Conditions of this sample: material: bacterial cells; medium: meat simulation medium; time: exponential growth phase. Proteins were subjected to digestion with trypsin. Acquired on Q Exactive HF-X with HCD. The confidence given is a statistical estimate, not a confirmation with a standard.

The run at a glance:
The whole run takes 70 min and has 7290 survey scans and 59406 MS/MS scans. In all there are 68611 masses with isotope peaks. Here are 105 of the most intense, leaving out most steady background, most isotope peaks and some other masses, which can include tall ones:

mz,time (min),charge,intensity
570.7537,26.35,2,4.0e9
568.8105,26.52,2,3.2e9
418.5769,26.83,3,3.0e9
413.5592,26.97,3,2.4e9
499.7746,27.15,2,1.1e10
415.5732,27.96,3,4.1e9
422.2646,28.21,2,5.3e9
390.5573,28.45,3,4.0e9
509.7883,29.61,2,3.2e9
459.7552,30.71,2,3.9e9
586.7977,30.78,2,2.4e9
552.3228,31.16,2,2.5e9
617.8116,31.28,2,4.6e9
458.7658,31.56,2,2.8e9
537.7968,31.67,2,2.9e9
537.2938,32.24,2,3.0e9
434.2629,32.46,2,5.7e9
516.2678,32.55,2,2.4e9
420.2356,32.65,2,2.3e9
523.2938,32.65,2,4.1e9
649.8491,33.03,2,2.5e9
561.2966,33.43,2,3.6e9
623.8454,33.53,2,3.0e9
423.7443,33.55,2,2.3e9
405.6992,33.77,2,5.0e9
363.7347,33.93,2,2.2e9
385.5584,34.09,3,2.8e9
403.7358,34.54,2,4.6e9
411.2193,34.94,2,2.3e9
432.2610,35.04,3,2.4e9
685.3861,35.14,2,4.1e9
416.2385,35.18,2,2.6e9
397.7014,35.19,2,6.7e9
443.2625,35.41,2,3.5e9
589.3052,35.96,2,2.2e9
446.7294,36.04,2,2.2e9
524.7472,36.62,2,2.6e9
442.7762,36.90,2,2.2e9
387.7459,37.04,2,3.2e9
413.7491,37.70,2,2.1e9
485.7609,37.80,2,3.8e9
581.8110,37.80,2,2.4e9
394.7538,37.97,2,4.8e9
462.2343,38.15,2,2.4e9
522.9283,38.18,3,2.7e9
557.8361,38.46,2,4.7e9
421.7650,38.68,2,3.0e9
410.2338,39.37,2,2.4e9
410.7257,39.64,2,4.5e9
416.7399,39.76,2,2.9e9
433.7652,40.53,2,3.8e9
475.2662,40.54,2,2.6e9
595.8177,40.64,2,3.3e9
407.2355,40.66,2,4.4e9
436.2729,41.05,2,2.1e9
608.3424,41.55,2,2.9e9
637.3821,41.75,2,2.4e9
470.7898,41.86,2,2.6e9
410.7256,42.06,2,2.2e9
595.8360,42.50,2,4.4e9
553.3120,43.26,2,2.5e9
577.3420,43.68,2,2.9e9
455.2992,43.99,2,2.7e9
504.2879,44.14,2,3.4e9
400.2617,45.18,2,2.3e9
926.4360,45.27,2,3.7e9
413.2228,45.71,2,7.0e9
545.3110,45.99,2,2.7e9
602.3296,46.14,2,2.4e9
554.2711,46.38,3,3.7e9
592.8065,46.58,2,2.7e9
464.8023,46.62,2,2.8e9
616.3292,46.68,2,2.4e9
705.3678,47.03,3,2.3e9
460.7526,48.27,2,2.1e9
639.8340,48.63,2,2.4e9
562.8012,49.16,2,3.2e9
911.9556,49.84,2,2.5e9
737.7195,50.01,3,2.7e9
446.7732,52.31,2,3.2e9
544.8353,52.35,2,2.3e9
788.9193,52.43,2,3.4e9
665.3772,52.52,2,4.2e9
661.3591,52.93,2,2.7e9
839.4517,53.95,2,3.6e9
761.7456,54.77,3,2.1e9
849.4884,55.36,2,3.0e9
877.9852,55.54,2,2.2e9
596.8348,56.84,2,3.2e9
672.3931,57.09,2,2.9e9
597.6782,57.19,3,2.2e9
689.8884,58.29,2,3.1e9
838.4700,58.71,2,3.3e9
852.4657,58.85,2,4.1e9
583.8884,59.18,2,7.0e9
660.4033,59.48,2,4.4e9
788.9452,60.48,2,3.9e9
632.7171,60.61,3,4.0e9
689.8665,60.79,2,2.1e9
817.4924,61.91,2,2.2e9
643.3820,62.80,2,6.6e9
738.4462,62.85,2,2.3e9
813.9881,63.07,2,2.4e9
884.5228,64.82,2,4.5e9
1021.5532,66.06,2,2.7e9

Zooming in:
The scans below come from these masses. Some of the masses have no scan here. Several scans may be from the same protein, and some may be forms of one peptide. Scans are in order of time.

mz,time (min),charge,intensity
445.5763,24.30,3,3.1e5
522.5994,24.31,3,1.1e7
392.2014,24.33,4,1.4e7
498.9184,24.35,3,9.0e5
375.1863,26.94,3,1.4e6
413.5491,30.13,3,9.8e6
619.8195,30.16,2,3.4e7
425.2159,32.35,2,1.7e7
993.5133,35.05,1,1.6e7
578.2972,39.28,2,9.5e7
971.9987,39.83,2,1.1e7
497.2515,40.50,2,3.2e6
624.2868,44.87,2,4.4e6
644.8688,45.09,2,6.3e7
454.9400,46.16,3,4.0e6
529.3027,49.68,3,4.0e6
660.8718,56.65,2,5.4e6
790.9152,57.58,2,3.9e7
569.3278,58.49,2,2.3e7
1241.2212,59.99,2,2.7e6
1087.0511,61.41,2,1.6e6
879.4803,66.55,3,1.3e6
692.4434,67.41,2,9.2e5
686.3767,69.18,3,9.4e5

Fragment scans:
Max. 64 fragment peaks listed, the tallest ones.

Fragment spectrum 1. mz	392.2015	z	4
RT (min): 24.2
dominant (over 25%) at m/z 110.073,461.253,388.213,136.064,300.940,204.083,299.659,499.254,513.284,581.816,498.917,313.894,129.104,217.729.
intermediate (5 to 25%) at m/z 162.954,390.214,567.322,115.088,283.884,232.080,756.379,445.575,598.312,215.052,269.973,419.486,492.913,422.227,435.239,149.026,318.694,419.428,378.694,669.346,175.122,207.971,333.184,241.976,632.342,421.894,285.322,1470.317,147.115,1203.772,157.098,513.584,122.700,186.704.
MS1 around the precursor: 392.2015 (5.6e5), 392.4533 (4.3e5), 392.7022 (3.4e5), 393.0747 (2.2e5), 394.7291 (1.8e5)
What each peak is:
ion	m/z
y1	175.122
y3	390.214
y4	461.253
y5	598.312
y5²⁺	299.659
y6	669.346
y7	756.379
y7²⁺	378.694
y8²⁺	435.239
y10²⁺	513.284
y11²⁺	581.816
y11³⁺	388.213
y12²⁺	632.342
y12³⁺	421.894
y13³⁺	445.575
y14³⁺	498.917
b2	232.080
a2	204.083
internal GV-CO	129.104
internal GV	157.098
imm(H)	110.073
y12³⁺ isotope	422.227
y14³⁺ isotope	499.254
What it could be:
#1 AC(cam)ATHGVLSAHASQR	99%

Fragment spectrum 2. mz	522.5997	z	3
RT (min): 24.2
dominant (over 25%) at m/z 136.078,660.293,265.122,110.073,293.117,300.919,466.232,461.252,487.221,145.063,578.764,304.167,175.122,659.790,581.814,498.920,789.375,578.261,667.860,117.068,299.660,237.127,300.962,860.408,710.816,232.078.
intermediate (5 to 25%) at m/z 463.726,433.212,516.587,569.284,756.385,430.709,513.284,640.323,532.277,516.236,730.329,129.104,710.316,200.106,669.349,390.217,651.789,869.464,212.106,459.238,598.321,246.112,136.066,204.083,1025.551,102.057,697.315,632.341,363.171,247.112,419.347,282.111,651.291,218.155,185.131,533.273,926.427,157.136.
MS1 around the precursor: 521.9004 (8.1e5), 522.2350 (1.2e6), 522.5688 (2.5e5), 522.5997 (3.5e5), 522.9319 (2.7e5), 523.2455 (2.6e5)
Same neutral mass as scan 1, at another charge and at about the same time. Shared peaks include scan 1's y5, y5²⁺, y6, y7, y10²⁺, y11²⁺, y12²⁺ and y14³⁺.
What each peak is:
ion	m/z
y1	175.122
y3	390.217
y4	461.252
y5	598.321
y5²⁺	299.660
y6	669.349
y7	756.385
y8	869.464
y10	1025.551
y10²⁺	513.284
y11²⁺	581.814
y12²⁺	632.341
y13²⁺	667.860
y14³⁺	498.920
b2	232.078
b7	697.315
a2	204.083
parent-H2O³⁺	516.587
imm(H)	110.073
What it could be:
#1 AC(cam)ATHGVLSAHASQR	99%

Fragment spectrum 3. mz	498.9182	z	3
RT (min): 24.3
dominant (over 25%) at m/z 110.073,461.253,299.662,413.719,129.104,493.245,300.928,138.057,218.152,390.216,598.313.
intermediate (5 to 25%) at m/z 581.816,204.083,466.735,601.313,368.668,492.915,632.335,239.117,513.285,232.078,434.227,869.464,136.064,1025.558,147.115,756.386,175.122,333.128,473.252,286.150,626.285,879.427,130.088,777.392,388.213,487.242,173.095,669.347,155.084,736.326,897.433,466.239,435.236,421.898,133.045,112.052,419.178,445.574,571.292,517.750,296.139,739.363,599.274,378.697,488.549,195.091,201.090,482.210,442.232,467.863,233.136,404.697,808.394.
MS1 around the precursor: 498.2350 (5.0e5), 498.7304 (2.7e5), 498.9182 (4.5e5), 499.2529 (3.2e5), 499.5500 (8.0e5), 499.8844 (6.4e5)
Compared with scan 1, this peptide measures about 71.04 Da lighter. The two peak together, so the shorter may have broken off the longer in the ion source. Recurring here: that scan's y7²⁺, y8²⁺, y10²⁺, y11²⁺, y11³⁺, y12²⁺, y12³⁺ and y13³⁺.
What each peak is:
ion	m/z
y1	175.122
y3	390.216
y4	461.253
y5	598.313
y5²⁺	299.662
y6	669.347
y7	756.386
y7²⁺	378.697
y8	869.464
y8²⁺	435.236
y10	1025.558
y10²⁺	513.285
y11²⁺	581.816
y11³⁺	388.213
y12²⁺	632.335
y12³⁺	421.898
y13³⁺	445.574
b2	232.078
b3	333.128
b6	626.285
b7	739.363
b9	897.433
b10²⁺	517.750
y2-NH3	286.150
b8-H2O	808.394
b8-H2O²⁺	404.697
b9-H2O	879.427
a1	133.045
a2	204.083
parent-H2O³⁺	492.915
parent-NH3³⁺	493.245
internal AT-H2O	155.084
internal AT	173.095
internal HG	195.091
internal TH	239.117
internal THG	296.139
imm(H)	110.073
What it could be:
#1 C(cam)ATHGVLSAHASQR	99%

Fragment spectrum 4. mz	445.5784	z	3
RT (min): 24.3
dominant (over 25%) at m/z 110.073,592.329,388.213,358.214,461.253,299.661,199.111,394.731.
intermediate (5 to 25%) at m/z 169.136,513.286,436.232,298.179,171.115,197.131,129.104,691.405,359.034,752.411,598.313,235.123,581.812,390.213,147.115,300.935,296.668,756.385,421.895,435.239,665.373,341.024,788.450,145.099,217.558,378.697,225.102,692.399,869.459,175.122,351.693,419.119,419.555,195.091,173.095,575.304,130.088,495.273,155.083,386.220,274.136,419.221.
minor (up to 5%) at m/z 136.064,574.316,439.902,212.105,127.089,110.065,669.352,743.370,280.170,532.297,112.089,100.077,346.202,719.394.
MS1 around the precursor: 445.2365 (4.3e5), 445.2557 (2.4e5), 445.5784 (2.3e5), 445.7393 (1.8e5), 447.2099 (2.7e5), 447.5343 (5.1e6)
Compared with scan 3, this peptide measures about 160.02 Da lighter. Recurring here: that scan's y6, y7, y7²⁺, y8²⁺, y10²⁺, y11²⁺, y11³⁺ and y12³⁺.
What each peak is:
ion	m/z
y1	175.122
y3	390.213
y4	461.253
y5	598.313
y5²⁺	299.661
y6	669.352
y7	756.385
y7²⁺	378.697
y8²⁺	435.239
y10²⁺	513.286
y11²⁺	581.812
y11³⁺	388.213
y12³⁺	421.895
b2	173.095
b2-H2O	155.083
b8-H2O	719.394
a2	145.099
parent-NH3³⁺	439.902
imm(H)	110.073
imm(R-NH3)	112.089
What it could be:
#1 ATHGVLSAHASQR	99%

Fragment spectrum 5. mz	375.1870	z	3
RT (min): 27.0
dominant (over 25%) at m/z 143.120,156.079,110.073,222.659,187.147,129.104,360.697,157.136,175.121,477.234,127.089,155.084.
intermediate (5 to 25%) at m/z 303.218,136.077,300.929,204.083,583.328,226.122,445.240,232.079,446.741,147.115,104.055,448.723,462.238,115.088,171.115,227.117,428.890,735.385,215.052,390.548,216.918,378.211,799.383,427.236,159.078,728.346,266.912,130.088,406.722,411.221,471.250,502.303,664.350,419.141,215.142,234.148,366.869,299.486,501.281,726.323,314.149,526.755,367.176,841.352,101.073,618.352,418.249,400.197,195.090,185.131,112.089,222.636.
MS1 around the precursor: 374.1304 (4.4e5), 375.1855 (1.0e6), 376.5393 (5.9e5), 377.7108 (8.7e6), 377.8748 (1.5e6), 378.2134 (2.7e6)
Relative to scan 1, the neutral mass is about 442.24 Da lighter. The peaks in common include scan 1's b2. Shifted by that mass, divided by the ion's charge: that scan's y5 to 156.079 (y1 here), y7 to 314.149 (y3 here), y11²⁺ to 360.697 (y7²⁺ here), y12²⁺ to 411.221 (y8²⁺ here).
What each peak is:
ion	m/z
y1	156.079
y2	227.117
y3	314.149
y4	427.236
y6	583.328
y7²⁺	360.697
y8²⁺	411.221
y9²⁺	446.741
y10²⁺	526.755
b2	232.079
a2	204.083
internal ATHG	367.176
imm(H)	110.073
What it could be:
#1 AC(cam)ATHGVLSAH	99%

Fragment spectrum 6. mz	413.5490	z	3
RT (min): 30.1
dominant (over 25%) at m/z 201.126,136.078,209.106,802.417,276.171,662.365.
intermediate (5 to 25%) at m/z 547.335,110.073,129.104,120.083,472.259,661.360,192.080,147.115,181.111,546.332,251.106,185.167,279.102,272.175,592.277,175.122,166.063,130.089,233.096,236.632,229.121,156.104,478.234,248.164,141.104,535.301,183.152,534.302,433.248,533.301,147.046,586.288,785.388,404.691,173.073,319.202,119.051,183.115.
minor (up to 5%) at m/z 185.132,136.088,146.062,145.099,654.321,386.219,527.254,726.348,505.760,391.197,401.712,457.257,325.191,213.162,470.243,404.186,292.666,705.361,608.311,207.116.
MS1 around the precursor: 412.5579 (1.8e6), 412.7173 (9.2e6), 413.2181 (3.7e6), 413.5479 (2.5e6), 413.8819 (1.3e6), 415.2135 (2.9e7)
What each peak is:
ion	m/z
y1	175.122
y2	276.171
y3	391.197
y4	478.234
y5	592.277
y6	705.361
y7	802.417
y7²⁺	401.712
y8²⁺	470.243
y9²⁺	505.760
b2	229.121
y7-NH3	785.388
a2	201.126
internal PIN	325.191
internal PINSD	527.254
imm(H)	110.073
What it could be:
#1 DIAHPINSDTR	99%

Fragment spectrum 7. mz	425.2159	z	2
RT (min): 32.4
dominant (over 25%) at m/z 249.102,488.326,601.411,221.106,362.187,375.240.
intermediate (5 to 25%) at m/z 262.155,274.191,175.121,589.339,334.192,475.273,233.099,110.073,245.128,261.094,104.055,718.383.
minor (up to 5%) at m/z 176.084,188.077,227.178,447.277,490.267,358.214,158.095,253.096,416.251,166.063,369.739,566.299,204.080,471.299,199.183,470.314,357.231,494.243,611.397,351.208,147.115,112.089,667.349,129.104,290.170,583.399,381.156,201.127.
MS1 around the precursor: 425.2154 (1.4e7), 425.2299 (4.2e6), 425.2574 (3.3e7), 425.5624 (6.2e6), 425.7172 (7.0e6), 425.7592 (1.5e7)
What each peak is:
ion	m/z
y1	175.121
y2	274.191
y4	490.267
y5	589.339
y6	718.383
b2	261.094
y1-NH3	158.095
a2	233.099
imm(M)	104.055
imm(R-NH3)	112.089
What it could be:
#1 MEVTDVR	50%
#2 MEVDTVR	40%

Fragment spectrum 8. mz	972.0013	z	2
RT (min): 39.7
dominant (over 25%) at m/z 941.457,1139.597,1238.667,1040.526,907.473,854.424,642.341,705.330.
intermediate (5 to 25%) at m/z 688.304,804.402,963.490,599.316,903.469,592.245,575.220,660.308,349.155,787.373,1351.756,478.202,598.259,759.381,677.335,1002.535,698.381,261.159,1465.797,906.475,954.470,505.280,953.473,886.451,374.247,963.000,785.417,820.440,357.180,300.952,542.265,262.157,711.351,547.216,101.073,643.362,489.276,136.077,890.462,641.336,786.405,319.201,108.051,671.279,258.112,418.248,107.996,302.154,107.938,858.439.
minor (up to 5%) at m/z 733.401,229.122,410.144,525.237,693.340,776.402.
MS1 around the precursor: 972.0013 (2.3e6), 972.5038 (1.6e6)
What each peak is:
ion	m/z
y2	262.157
y4	418.248
y5	505.280
y6	642.341
y8	854.424
y9	941.457
y10	1040.526
y11	1139.597
y12	1238.667
y13	1351.756
y14	1465.797
y14²⁺	733.401
y17²⁺	890.462
b3	349.155
b4	478.202
b5	592.245
b6	705.330
b7	804.402
b8	903.469
b9	1002.535
b5-NH3	575.220
b6-NH3	688.304
b7-NH3	787.373
b8-NH3	886.451
b13-NH3²⁺	711.351
a6	677.335
a7	776.402
parent-H2O²⁺	963.000
parent-NH3²⁺	963.490
internal QE	258.112
internal ENI	357.180
imm(Q)	101.073
imm(Y)	136.077
What it could be:
#1 YGQENIVVVSPDHSGVSR	99%

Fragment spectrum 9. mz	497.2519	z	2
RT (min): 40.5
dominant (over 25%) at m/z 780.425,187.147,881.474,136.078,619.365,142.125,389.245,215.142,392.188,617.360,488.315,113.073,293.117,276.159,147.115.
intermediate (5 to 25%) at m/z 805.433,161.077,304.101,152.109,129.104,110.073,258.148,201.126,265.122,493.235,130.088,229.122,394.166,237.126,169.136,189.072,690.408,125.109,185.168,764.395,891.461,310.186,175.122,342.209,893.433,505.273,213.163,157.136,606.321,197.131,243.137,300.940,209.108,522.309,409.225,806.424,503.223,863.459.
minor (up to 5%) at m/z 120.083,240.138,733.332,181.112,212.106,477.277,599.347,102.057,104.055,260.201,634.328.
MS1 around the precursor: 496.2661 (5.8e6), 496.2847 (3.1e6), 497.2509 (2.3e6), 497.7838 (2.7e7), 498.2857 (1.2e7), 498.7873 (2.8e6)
What each peak is:
ion	m/z
y1	175.122
y3	409.225
y4	522.309
y5	619.365
y5²⁺	310.186
y6	690.408
y7	805.433
b2	189.072
b3	304.101
a2	161.077
imm(M)	104.055
imm(Y)	136.078
What it could be:
#1 GMDAPLAYR	99%

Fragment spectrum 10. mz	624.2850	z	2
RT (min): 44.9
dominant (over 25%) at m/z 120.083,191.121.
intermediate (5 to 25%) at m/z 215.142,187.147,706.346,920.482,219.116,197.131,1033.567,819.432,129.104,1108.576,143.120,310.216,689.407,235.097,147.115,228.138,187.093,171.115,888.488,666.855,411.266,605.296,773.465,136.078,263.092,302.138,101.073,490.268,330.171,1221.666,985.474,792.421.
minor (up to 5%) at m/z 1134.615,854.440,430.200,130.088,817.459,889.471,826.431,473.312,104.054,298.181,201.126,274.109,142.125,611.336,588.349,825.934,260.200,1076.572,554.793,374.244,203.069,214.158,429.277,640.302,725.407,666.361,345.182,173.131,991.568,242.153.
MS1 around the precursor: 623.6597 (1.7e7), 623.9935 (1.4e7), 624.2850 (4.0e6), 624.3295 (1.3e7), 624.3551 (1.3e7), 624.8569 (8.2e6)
What each peak is:
ion	m/z
y1	147.115
y5	640.302
y7	854.440
y8	985.474
b2	263.092
y1-H2O	129.104
y1-NH3	130.088
a2	235.097
imm(Q)	101.073
imm(M)	104.054
imm(Y)	136.078
What it could be:
#1 MMMTLSDYQK	90%

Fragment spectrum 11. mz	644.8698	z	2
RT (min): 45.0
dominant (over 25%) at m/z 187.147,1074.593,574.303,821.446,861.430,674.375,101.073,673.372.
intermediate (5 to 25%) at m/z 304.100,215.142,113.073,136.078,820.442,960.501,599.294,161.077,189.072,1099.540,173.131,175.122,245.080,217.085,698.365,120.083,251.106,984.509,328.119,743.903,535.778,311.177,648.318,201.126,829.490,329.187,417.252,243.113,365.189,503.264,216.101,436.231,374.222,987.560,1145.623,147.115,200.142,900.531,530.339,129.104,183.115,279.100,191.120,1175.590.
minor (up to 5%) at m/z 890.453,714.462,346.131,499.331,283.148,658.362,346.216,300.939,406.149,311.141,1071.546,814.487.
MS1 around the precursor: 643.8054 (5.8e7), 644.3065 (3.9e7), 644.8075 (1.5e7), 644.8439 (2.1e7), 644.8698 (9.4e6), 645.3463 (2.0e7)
What each peak is:
ion	m/z
y1	147.115
y4	346.216
y5	417.252
y6	530.339
y8	714.462
y9	829.490
y10	900.531
y11	987.560
y12	1074.593
b2	215.142
y1-H2O	129.104
y2-H2O	200.142
y2-NH3	201.126
y4-NH3	329.187
a2	187.147
What it could be:
#1 TISSADALIAAGAK	99%
Looks chimeric with: GMDYFVAEQAR/2 at m/z 643.81, with y1 175.122, b2 189.072, b3 304.100, y3 374.222, y4 503.264, y5 574.303, y6 673.372, y7 820.442

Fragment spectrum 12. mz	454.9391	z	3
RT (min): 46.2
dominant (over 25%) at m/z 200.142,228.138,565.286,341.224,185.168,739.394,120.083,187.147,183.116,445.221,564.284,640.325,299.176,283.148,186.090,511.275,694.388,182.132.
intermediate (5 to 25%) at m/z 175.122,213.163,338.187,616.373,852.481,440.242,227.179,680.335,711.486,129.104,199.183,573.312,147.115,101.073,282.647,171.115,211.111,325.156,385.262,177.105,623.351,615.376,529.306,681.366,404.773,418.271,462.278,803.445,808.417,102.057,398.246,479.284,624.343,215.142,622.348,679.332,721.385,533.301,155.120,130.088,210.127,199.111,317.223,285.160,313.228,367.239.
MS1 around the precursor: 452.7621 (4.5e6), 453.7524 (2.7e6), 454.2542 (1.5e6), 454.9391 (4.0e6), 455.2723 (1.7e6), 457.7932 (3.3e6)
What each peak is:
ion	m/z
y1	175.122
y4	440.242
y6	640.325
y7	739.394
y8	852.481
b2	213.163
b4	398.246
y7-H2O	721.385
a2	185.168
imm(E)	102.057
What it could be:
#1 LVANLIVEAGAHR	99%

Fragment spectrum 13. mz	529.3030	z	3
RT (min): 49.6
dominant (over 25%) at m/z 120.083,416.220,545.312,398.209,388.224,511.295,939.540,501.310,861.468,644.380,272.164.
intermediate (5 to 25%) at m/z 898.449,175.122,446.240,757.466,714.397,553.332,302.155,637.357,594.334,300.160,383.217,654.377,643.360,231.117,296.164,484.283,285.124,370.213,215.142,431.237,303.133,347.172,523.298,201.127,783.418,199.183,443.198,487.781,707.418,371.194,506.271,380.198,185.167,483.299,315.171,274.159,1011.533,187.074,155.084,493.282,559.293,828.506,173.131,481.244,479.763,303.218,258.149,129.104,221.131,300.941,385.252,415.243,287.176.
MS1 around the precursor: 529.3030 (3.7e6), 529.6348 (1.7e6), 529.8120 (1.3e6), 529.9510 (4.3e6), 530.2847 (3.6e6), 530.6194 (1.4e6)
What each peak is:
ion	m/z
y1	175.122
y2	303.218
y5	643.360
y6	714.397
y7	861.468
y7²⁺	431.237
y8²⁺	487.781
y11²⁺	637.357
b4	370.213
b3-NH3	296.164
b5-H2O	481.244
b6-H2O	594.334
b7-H2O	707.418
parent-H2O³⁺	523.298
internal LGE	300.160
internal ALGE	371.194
imm(F)	120.083
What it could be:
#1 QALGEIIFANPEKR	99%

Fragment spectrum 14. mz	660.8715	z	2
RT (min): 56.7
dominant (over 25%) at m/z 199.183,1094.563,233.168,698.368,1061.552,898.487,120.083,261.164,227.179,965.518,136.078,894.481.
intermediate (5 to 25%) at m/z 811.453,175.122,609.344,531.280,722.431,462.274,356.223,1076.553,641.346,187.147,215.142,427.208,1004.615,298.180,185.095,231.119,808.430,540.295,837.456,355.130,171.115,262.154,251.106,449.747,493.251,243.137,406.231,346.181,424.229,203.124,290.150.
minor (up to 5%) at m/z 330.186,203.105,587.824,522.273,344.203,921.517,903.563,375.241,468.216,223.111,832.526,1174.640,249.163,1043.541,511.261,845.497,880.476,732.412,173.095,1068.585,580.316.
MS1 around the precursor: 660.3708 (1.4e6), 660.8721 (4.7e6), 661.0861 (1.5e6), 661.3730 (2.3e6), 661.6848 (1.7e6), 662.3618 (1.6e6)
What each peak is:
ion	m/z
y1	175.122
y2	262.154
y3	375.241
y4	462.274
y5	609.344
y6	722.431
y7	837.456
y8	894.481
y9	965.518
y10	1094.563
b2	227.179
b3	356.223
y10-H2O	1076.553
a2	199.183
internal IE-CO	215.142
internal LF-CO	233.168
internal IE	243.137
internal LF	261.164
imm(F)	120.083
What it could be:
#1 LIEAGDLFSISR	99%

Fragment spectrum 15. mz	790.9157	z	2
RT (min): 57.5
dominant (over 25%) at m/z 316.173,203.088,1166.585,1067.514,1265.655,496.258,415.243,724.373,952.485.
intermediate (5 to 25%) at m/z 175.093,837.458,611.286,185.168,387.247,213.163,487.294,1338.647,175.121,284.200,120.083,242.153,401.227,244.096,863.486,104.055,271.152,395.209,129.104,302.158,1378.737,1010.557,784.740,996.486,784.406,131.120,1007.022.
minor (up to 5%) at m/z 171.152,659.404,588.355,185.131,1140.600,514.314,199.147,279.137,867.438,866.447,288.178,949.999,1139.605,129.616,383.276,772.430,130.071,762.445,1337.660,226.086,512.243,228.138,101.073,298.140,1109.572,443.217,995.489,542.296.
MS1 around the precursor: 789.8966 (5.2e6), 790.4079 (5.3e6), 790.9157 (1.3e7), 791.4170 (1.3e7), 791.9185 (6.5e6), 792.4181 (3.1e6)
What each peak is:
ion	m/z
y1	175.121
y3	395.209
y4	496.258
y5	611.286
y6	724.373
y7	837.458
y8	952.485
y9	1067.514
y10	1166.585
y11	1265.655
y12	1378.737
b2	203.088
b3	316.173
b4	415.243
b5	514.314
a2	175.093
a3	288.178
a4	387.247
internal VV-CO	171.152
internal AI	185.131
internal IV-CO	185.168
internal VV	199.147
internal IV	213.163
internal AIV	284.200
internal VDDI	443.217
imm(M)	104.055
What it could be:
#1 MAIVVDDIIDTGYR	99%
Looks chimeric with: QDINSSELVDKEFGFASNLVR/3 at m/z 790.08, with b2 244.096, y5 588.355, y8 863.486, y9 1010.557, y10 1139.605

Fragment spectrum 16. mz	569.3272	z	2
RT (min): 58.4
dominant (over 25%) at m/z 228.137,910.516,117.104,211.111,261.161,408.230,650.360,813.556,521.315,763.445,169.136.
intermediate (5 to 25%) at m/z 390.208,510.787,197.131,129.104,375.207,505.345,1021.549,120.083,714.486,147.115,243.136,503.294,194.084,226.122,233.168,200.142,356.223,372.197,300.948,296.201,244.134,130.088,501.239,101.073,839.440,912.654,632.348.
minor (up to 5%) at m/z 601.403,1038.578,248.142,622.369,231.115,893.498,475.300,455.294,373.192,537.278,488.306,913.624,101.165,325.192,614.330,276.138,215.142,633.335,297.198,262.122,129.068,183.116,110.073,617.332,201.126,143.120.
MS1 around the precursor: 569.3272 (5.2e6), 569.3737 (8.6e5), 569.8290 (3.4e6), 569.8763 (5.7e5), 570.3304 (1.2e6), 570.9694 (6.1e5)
What each peak is:
ion	m/z
y1	147.115
y2	261.161
y3	408.230
y4	521.315
y5	650.360
y6	763.445
y7	910.516
y8	1038.578
b2	228.137
b3	375.207
b5	617.332
y1-H2O	129.104
y1-NH3	130.088
y2-NH3	244.134
y5-H2O	632.348
y5-NH3	633.335
y8-NH3	1021.549
y8-H2O²⁺	510.787
b2-NH3	211.111
a2	200.142
internal LE-CO	215.142
internal LE	243.136
internal QF-CO	248.142
internal FN	262.122
internal QF	276.138
internal LEL	356.223
internal FLE-H2O	372.197
internal FLE	390.208
internal FLEL	503.294
imm(Q)	101.073
imm(F)	120.083
What it could be:
#1 VQFLELFNK	99%

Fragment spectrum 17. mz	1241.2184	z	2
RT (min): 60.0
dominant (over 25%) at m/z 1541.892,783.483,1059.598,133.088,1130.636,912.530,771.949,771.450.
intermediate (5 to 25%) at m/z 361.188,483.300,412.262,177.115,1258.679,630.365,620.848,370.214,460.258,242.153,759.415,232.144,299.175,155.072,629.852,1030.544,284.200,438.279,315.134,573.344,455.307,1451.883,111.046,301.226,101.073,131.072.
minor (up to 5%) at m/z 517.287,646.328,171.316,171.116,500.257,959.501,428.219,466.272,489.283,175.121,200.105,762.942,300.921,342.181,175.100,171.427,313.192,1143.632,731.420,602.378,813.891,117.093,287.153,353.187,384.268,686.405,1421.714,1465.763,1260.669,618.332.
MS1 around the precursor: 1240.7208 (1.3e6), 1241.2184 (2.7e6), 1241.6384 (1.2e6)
What each peak is: nothing assigned
What it could be: unassigned

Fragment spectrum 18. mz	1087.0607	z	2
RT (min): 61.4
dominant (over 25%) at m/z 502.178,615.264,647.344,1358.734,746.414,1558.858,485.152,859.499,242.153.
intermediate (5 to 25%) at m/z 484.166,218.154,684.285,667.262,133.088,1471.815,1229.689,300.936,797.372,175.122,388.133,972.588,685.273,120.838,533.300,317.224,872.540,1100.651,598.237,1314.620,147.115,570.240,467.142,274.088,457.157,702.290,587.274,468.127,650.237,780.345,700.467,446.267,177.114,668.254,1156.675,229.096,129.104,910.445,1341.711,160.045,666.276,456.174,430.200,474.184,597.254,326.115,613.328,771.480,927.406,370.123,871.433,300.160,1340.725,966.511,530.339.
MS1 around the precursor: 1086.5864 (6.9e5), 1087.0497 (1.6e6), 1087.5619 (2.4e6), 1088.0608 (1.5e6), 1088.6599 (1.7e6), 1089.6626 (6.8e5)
What each peak is:
ion	m/z
y1	147.115
y2	218.154
y3	317.224
y4	446.267
y5	533.300
y6	647.344
y7	746.414
y8	859.499
y9	972.588
y10	1100.651
y11	1229.689
y12	1358.734
y13	1471.815
y14	1558.858
b1	160.045
b2	274.088
b3	388.133
b4	502.178
b5	615.264
b6	702.290
b11	1314.620
y1-H2O	129.104
y12-H2O	1340.725
y12-NH3	1341.711
b3-H2O	370.123
b4-H2O	484.166
b4-NH3	485.152
b5-H2O	597.254
b5-NH3	598.237
b6-H2O	684.285
b6-NH3	685.273
b7-H2O	797.372
b8-NH3	927.406
a4	474.184
internal NN	229.096
internal QL	242.153
internal EVA	300.160
internal VNSE	430.200
What it could be:
#1 (fo)-MNNNLSIEEQLLVNSEVAK	25%

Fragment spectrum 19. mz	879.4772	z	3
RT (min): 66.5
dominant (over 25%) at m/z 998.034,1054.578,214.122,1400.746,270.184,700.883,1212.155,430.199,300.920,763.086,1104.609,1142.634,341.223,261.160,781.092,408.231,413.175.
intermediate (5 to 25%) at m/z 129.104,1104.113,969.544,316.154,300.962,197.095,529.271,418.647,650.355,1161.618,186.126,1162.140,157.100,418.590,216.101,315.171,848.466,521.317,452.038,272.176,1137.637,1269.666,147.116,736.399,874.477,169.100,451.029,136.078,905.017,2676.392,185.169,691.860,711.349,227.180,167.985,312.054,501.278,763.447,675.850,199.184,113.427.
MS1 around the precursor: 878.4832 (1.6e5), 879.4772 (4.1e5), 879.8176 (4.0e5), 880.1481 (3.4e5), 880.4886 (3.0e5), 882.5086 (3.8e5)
Relative to scan 16, this peptide measures about 1498.77 Da heavier. Shared peaks include scan 16's y1, y2, y3, y4, y5 and y6.
What each peak is:
ion	m/z
y1	147.116
y2	261.160
y3	408.231
y4	521.317
y5	650.355
y6	763.447
y9	1137.637
y14²⁺	848.466
y15²⁺	905.017
y16²⁺	969.544
y17²⁺	998.034
y18²⁺	1054.578
y19²⁺	1104.113
y20²⁺	1161.618
y21²⁺	1212.155
b2	214.122
b3	315.171
b4	430.199
b5	529.271
y1-H2O	129.104
b2-NH3	197.095
b4-NH3	413.175
a2	186.126
internal NT	216.101
internal VLG	270.184
internal TDV	316.154
y19²⁺ isotope	1104.609
What it could be:
#1 VNTDVLGELTEAEKVQFLELFNK	99%

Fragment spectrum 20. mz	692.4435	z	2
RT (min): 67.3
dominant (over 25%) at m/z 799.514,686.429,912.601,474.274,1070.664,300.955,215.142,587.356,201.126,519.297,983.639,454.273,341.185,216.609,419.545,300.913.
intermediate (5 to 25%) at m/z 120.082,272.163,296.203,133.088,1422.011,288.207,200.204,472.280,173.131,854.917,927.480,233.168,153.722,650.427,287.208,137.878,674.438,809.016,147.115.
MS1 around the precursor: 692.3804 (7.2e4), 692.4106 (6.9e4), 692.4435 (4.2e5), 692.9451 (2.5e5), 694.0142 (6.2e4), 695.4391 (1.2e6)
What each peak is:
ion	m/z
y2	288.207
y4	474.274
y5	587.356
y6	686.429
y7	799.514
y8	912.601
y9	983.639
y10	1070.664
b2	201.126
b5	472.280
b3-H2O	296.203
b5-H2O	454.273
a2	173.131
internal ISA	272.163
What it could be:
#1 ISISALLVLGELR	99%

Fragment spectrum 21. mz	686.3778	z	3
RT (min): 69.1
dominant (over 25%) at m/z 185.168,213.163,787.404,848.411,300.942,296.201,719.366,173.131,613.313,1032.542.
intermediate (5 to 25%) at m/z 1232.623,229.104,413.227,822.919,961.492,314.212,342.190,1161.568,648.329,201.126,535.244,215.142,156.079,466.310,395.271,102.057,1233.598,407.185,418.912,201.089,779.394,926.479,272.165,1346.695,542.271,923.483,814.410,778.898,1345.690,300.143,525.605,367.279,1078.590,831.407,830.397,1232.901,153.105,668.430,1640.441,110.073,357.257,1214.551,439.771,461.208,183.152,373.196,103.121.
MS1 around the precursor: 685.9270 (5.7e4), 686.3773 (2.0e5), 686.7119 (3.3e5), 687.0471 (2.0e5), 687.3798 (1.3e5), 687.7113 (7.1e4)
What each peak is:
ion	m/z
y1	156.079
y3	407.185
y4	535.244
y5	648.329
y6	719.366
y7	848.411
y8	961.492
y9	1032.542
y10	1161.568
y11	1232.623
y12	1345.690
y14²⁺	787.404
y15²⁺	822.919
b2	213.163
b3	314.212
y7-H2O	830.397
y14-NH3²⁺	778.898
y15-NH3²⁺	814.410
b3-H2O	296.201
b4-H2O	395.271
b5-H2O	466.310
a2	185.168
internal TV-CO	173.131
internal AE	201.089
internal TV	201.126
internal LT	215.142
internal PM	229.104
internal TVA	272.165
internal APM	300.143
internal PML	342.190
internal APML	413.227
internal PMLAE	542.271
internal PMLAEA	613.313
imm(E)	102.057
imm(H)	110.073
y14-NH3²⁺ isotope	779.394
y7-H2O isotope	831.407
y12 isotope	1346.695
What it could be:
#1 VLTVAPMLAEAIEAIQNHH	99%

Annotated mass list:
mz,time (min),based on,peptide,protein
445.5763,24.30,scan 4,ATHGVLSAHASQR,prs
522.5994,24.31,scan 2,AC(cam)ATHGVLSAHASQR,prs
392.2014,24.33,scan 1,AC(cam)ATHGVLSAHASQR,prs
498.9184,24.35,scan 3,C(cam)ATHGVLSAHASQR,prs
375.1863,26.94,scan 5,AC(cam)ATHGVLSAH,prs
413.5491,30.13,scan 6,DIAHPINSDTR,spoVG
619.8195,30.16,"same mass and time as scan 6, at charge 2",DIAHPINSDTR,spoVG
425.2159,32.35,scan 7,MEVTDVR (uncertain),"spoVG, if the peptide is right"
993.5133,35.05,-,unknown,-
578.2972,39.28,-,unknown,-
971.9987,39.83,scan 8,YGQENIVVVSPDHSGVSR,prs
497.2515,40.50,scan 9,GMDAPLAYR,rarA
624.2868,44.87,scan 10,MMMTLSDYQK,coaE
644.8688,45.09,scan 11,TISSADALIAAGAK,prs
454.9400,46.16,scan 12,LVANLIVEAGAHR,prs
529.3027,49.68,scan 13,QALGEIIFANPEKR,coaE
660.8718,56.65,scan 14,LIEAGDLFSISR,rarA
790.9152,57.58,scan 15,MAIVVDDIIDTGYR,prs
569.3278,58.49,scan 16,VQFLELFNK,MarR family transcriptional regulator (A0A1D2L726)
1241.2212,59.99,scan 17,unknown,-
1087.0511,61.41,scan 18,(fo)-MNNNLSIEEQLLVNSEVAK (only a guess),"TM2 domain-containing protein (A0A1D2KJI8), if the peptide is right"
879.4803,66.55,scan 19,VNTDVLGELTEAEKVQFLELFNK,MarR family transcriptional regulator (A0A1D2L726)
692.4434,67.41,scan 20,ISISALLVLGELR,MarR family transcriptional regulator (A0A1D2L726)
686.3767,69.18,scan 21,VLTVAPMLAEAIEAIQNHH,prs

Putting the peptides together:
- Scans 1, 2, 3, 4, 5, 8, 11, 12, 15 and 21: 9 peptides of Putative ribose-phosphate pyrophosphokinase (prs, A0A1D2LG69). These scans cover residues 115-127, 163-180, 217-244, 248-262 and 290-308 of its 311 residues.
- Scans 9 and 14: 2 peptides of Replication-associated recombination protein A (rarA, A0A2X0QDE6). These scans cover residues 2-10 and 268-279 of its 430 residues.
- Scans 10 and 13: 2 peptides of Dephospho-CoA kinase (coaE, A0A1D2K8R8). These scans cover residues 67-80 and 95-104 of its 199 residues.
- Scans 16, 19 and 20: 3 peptides of MarR family transcriptional regulator (BTBSAS_100013, A0A1D2L726). These scans cover residues 31-43 and 111-133 of its 140 residues.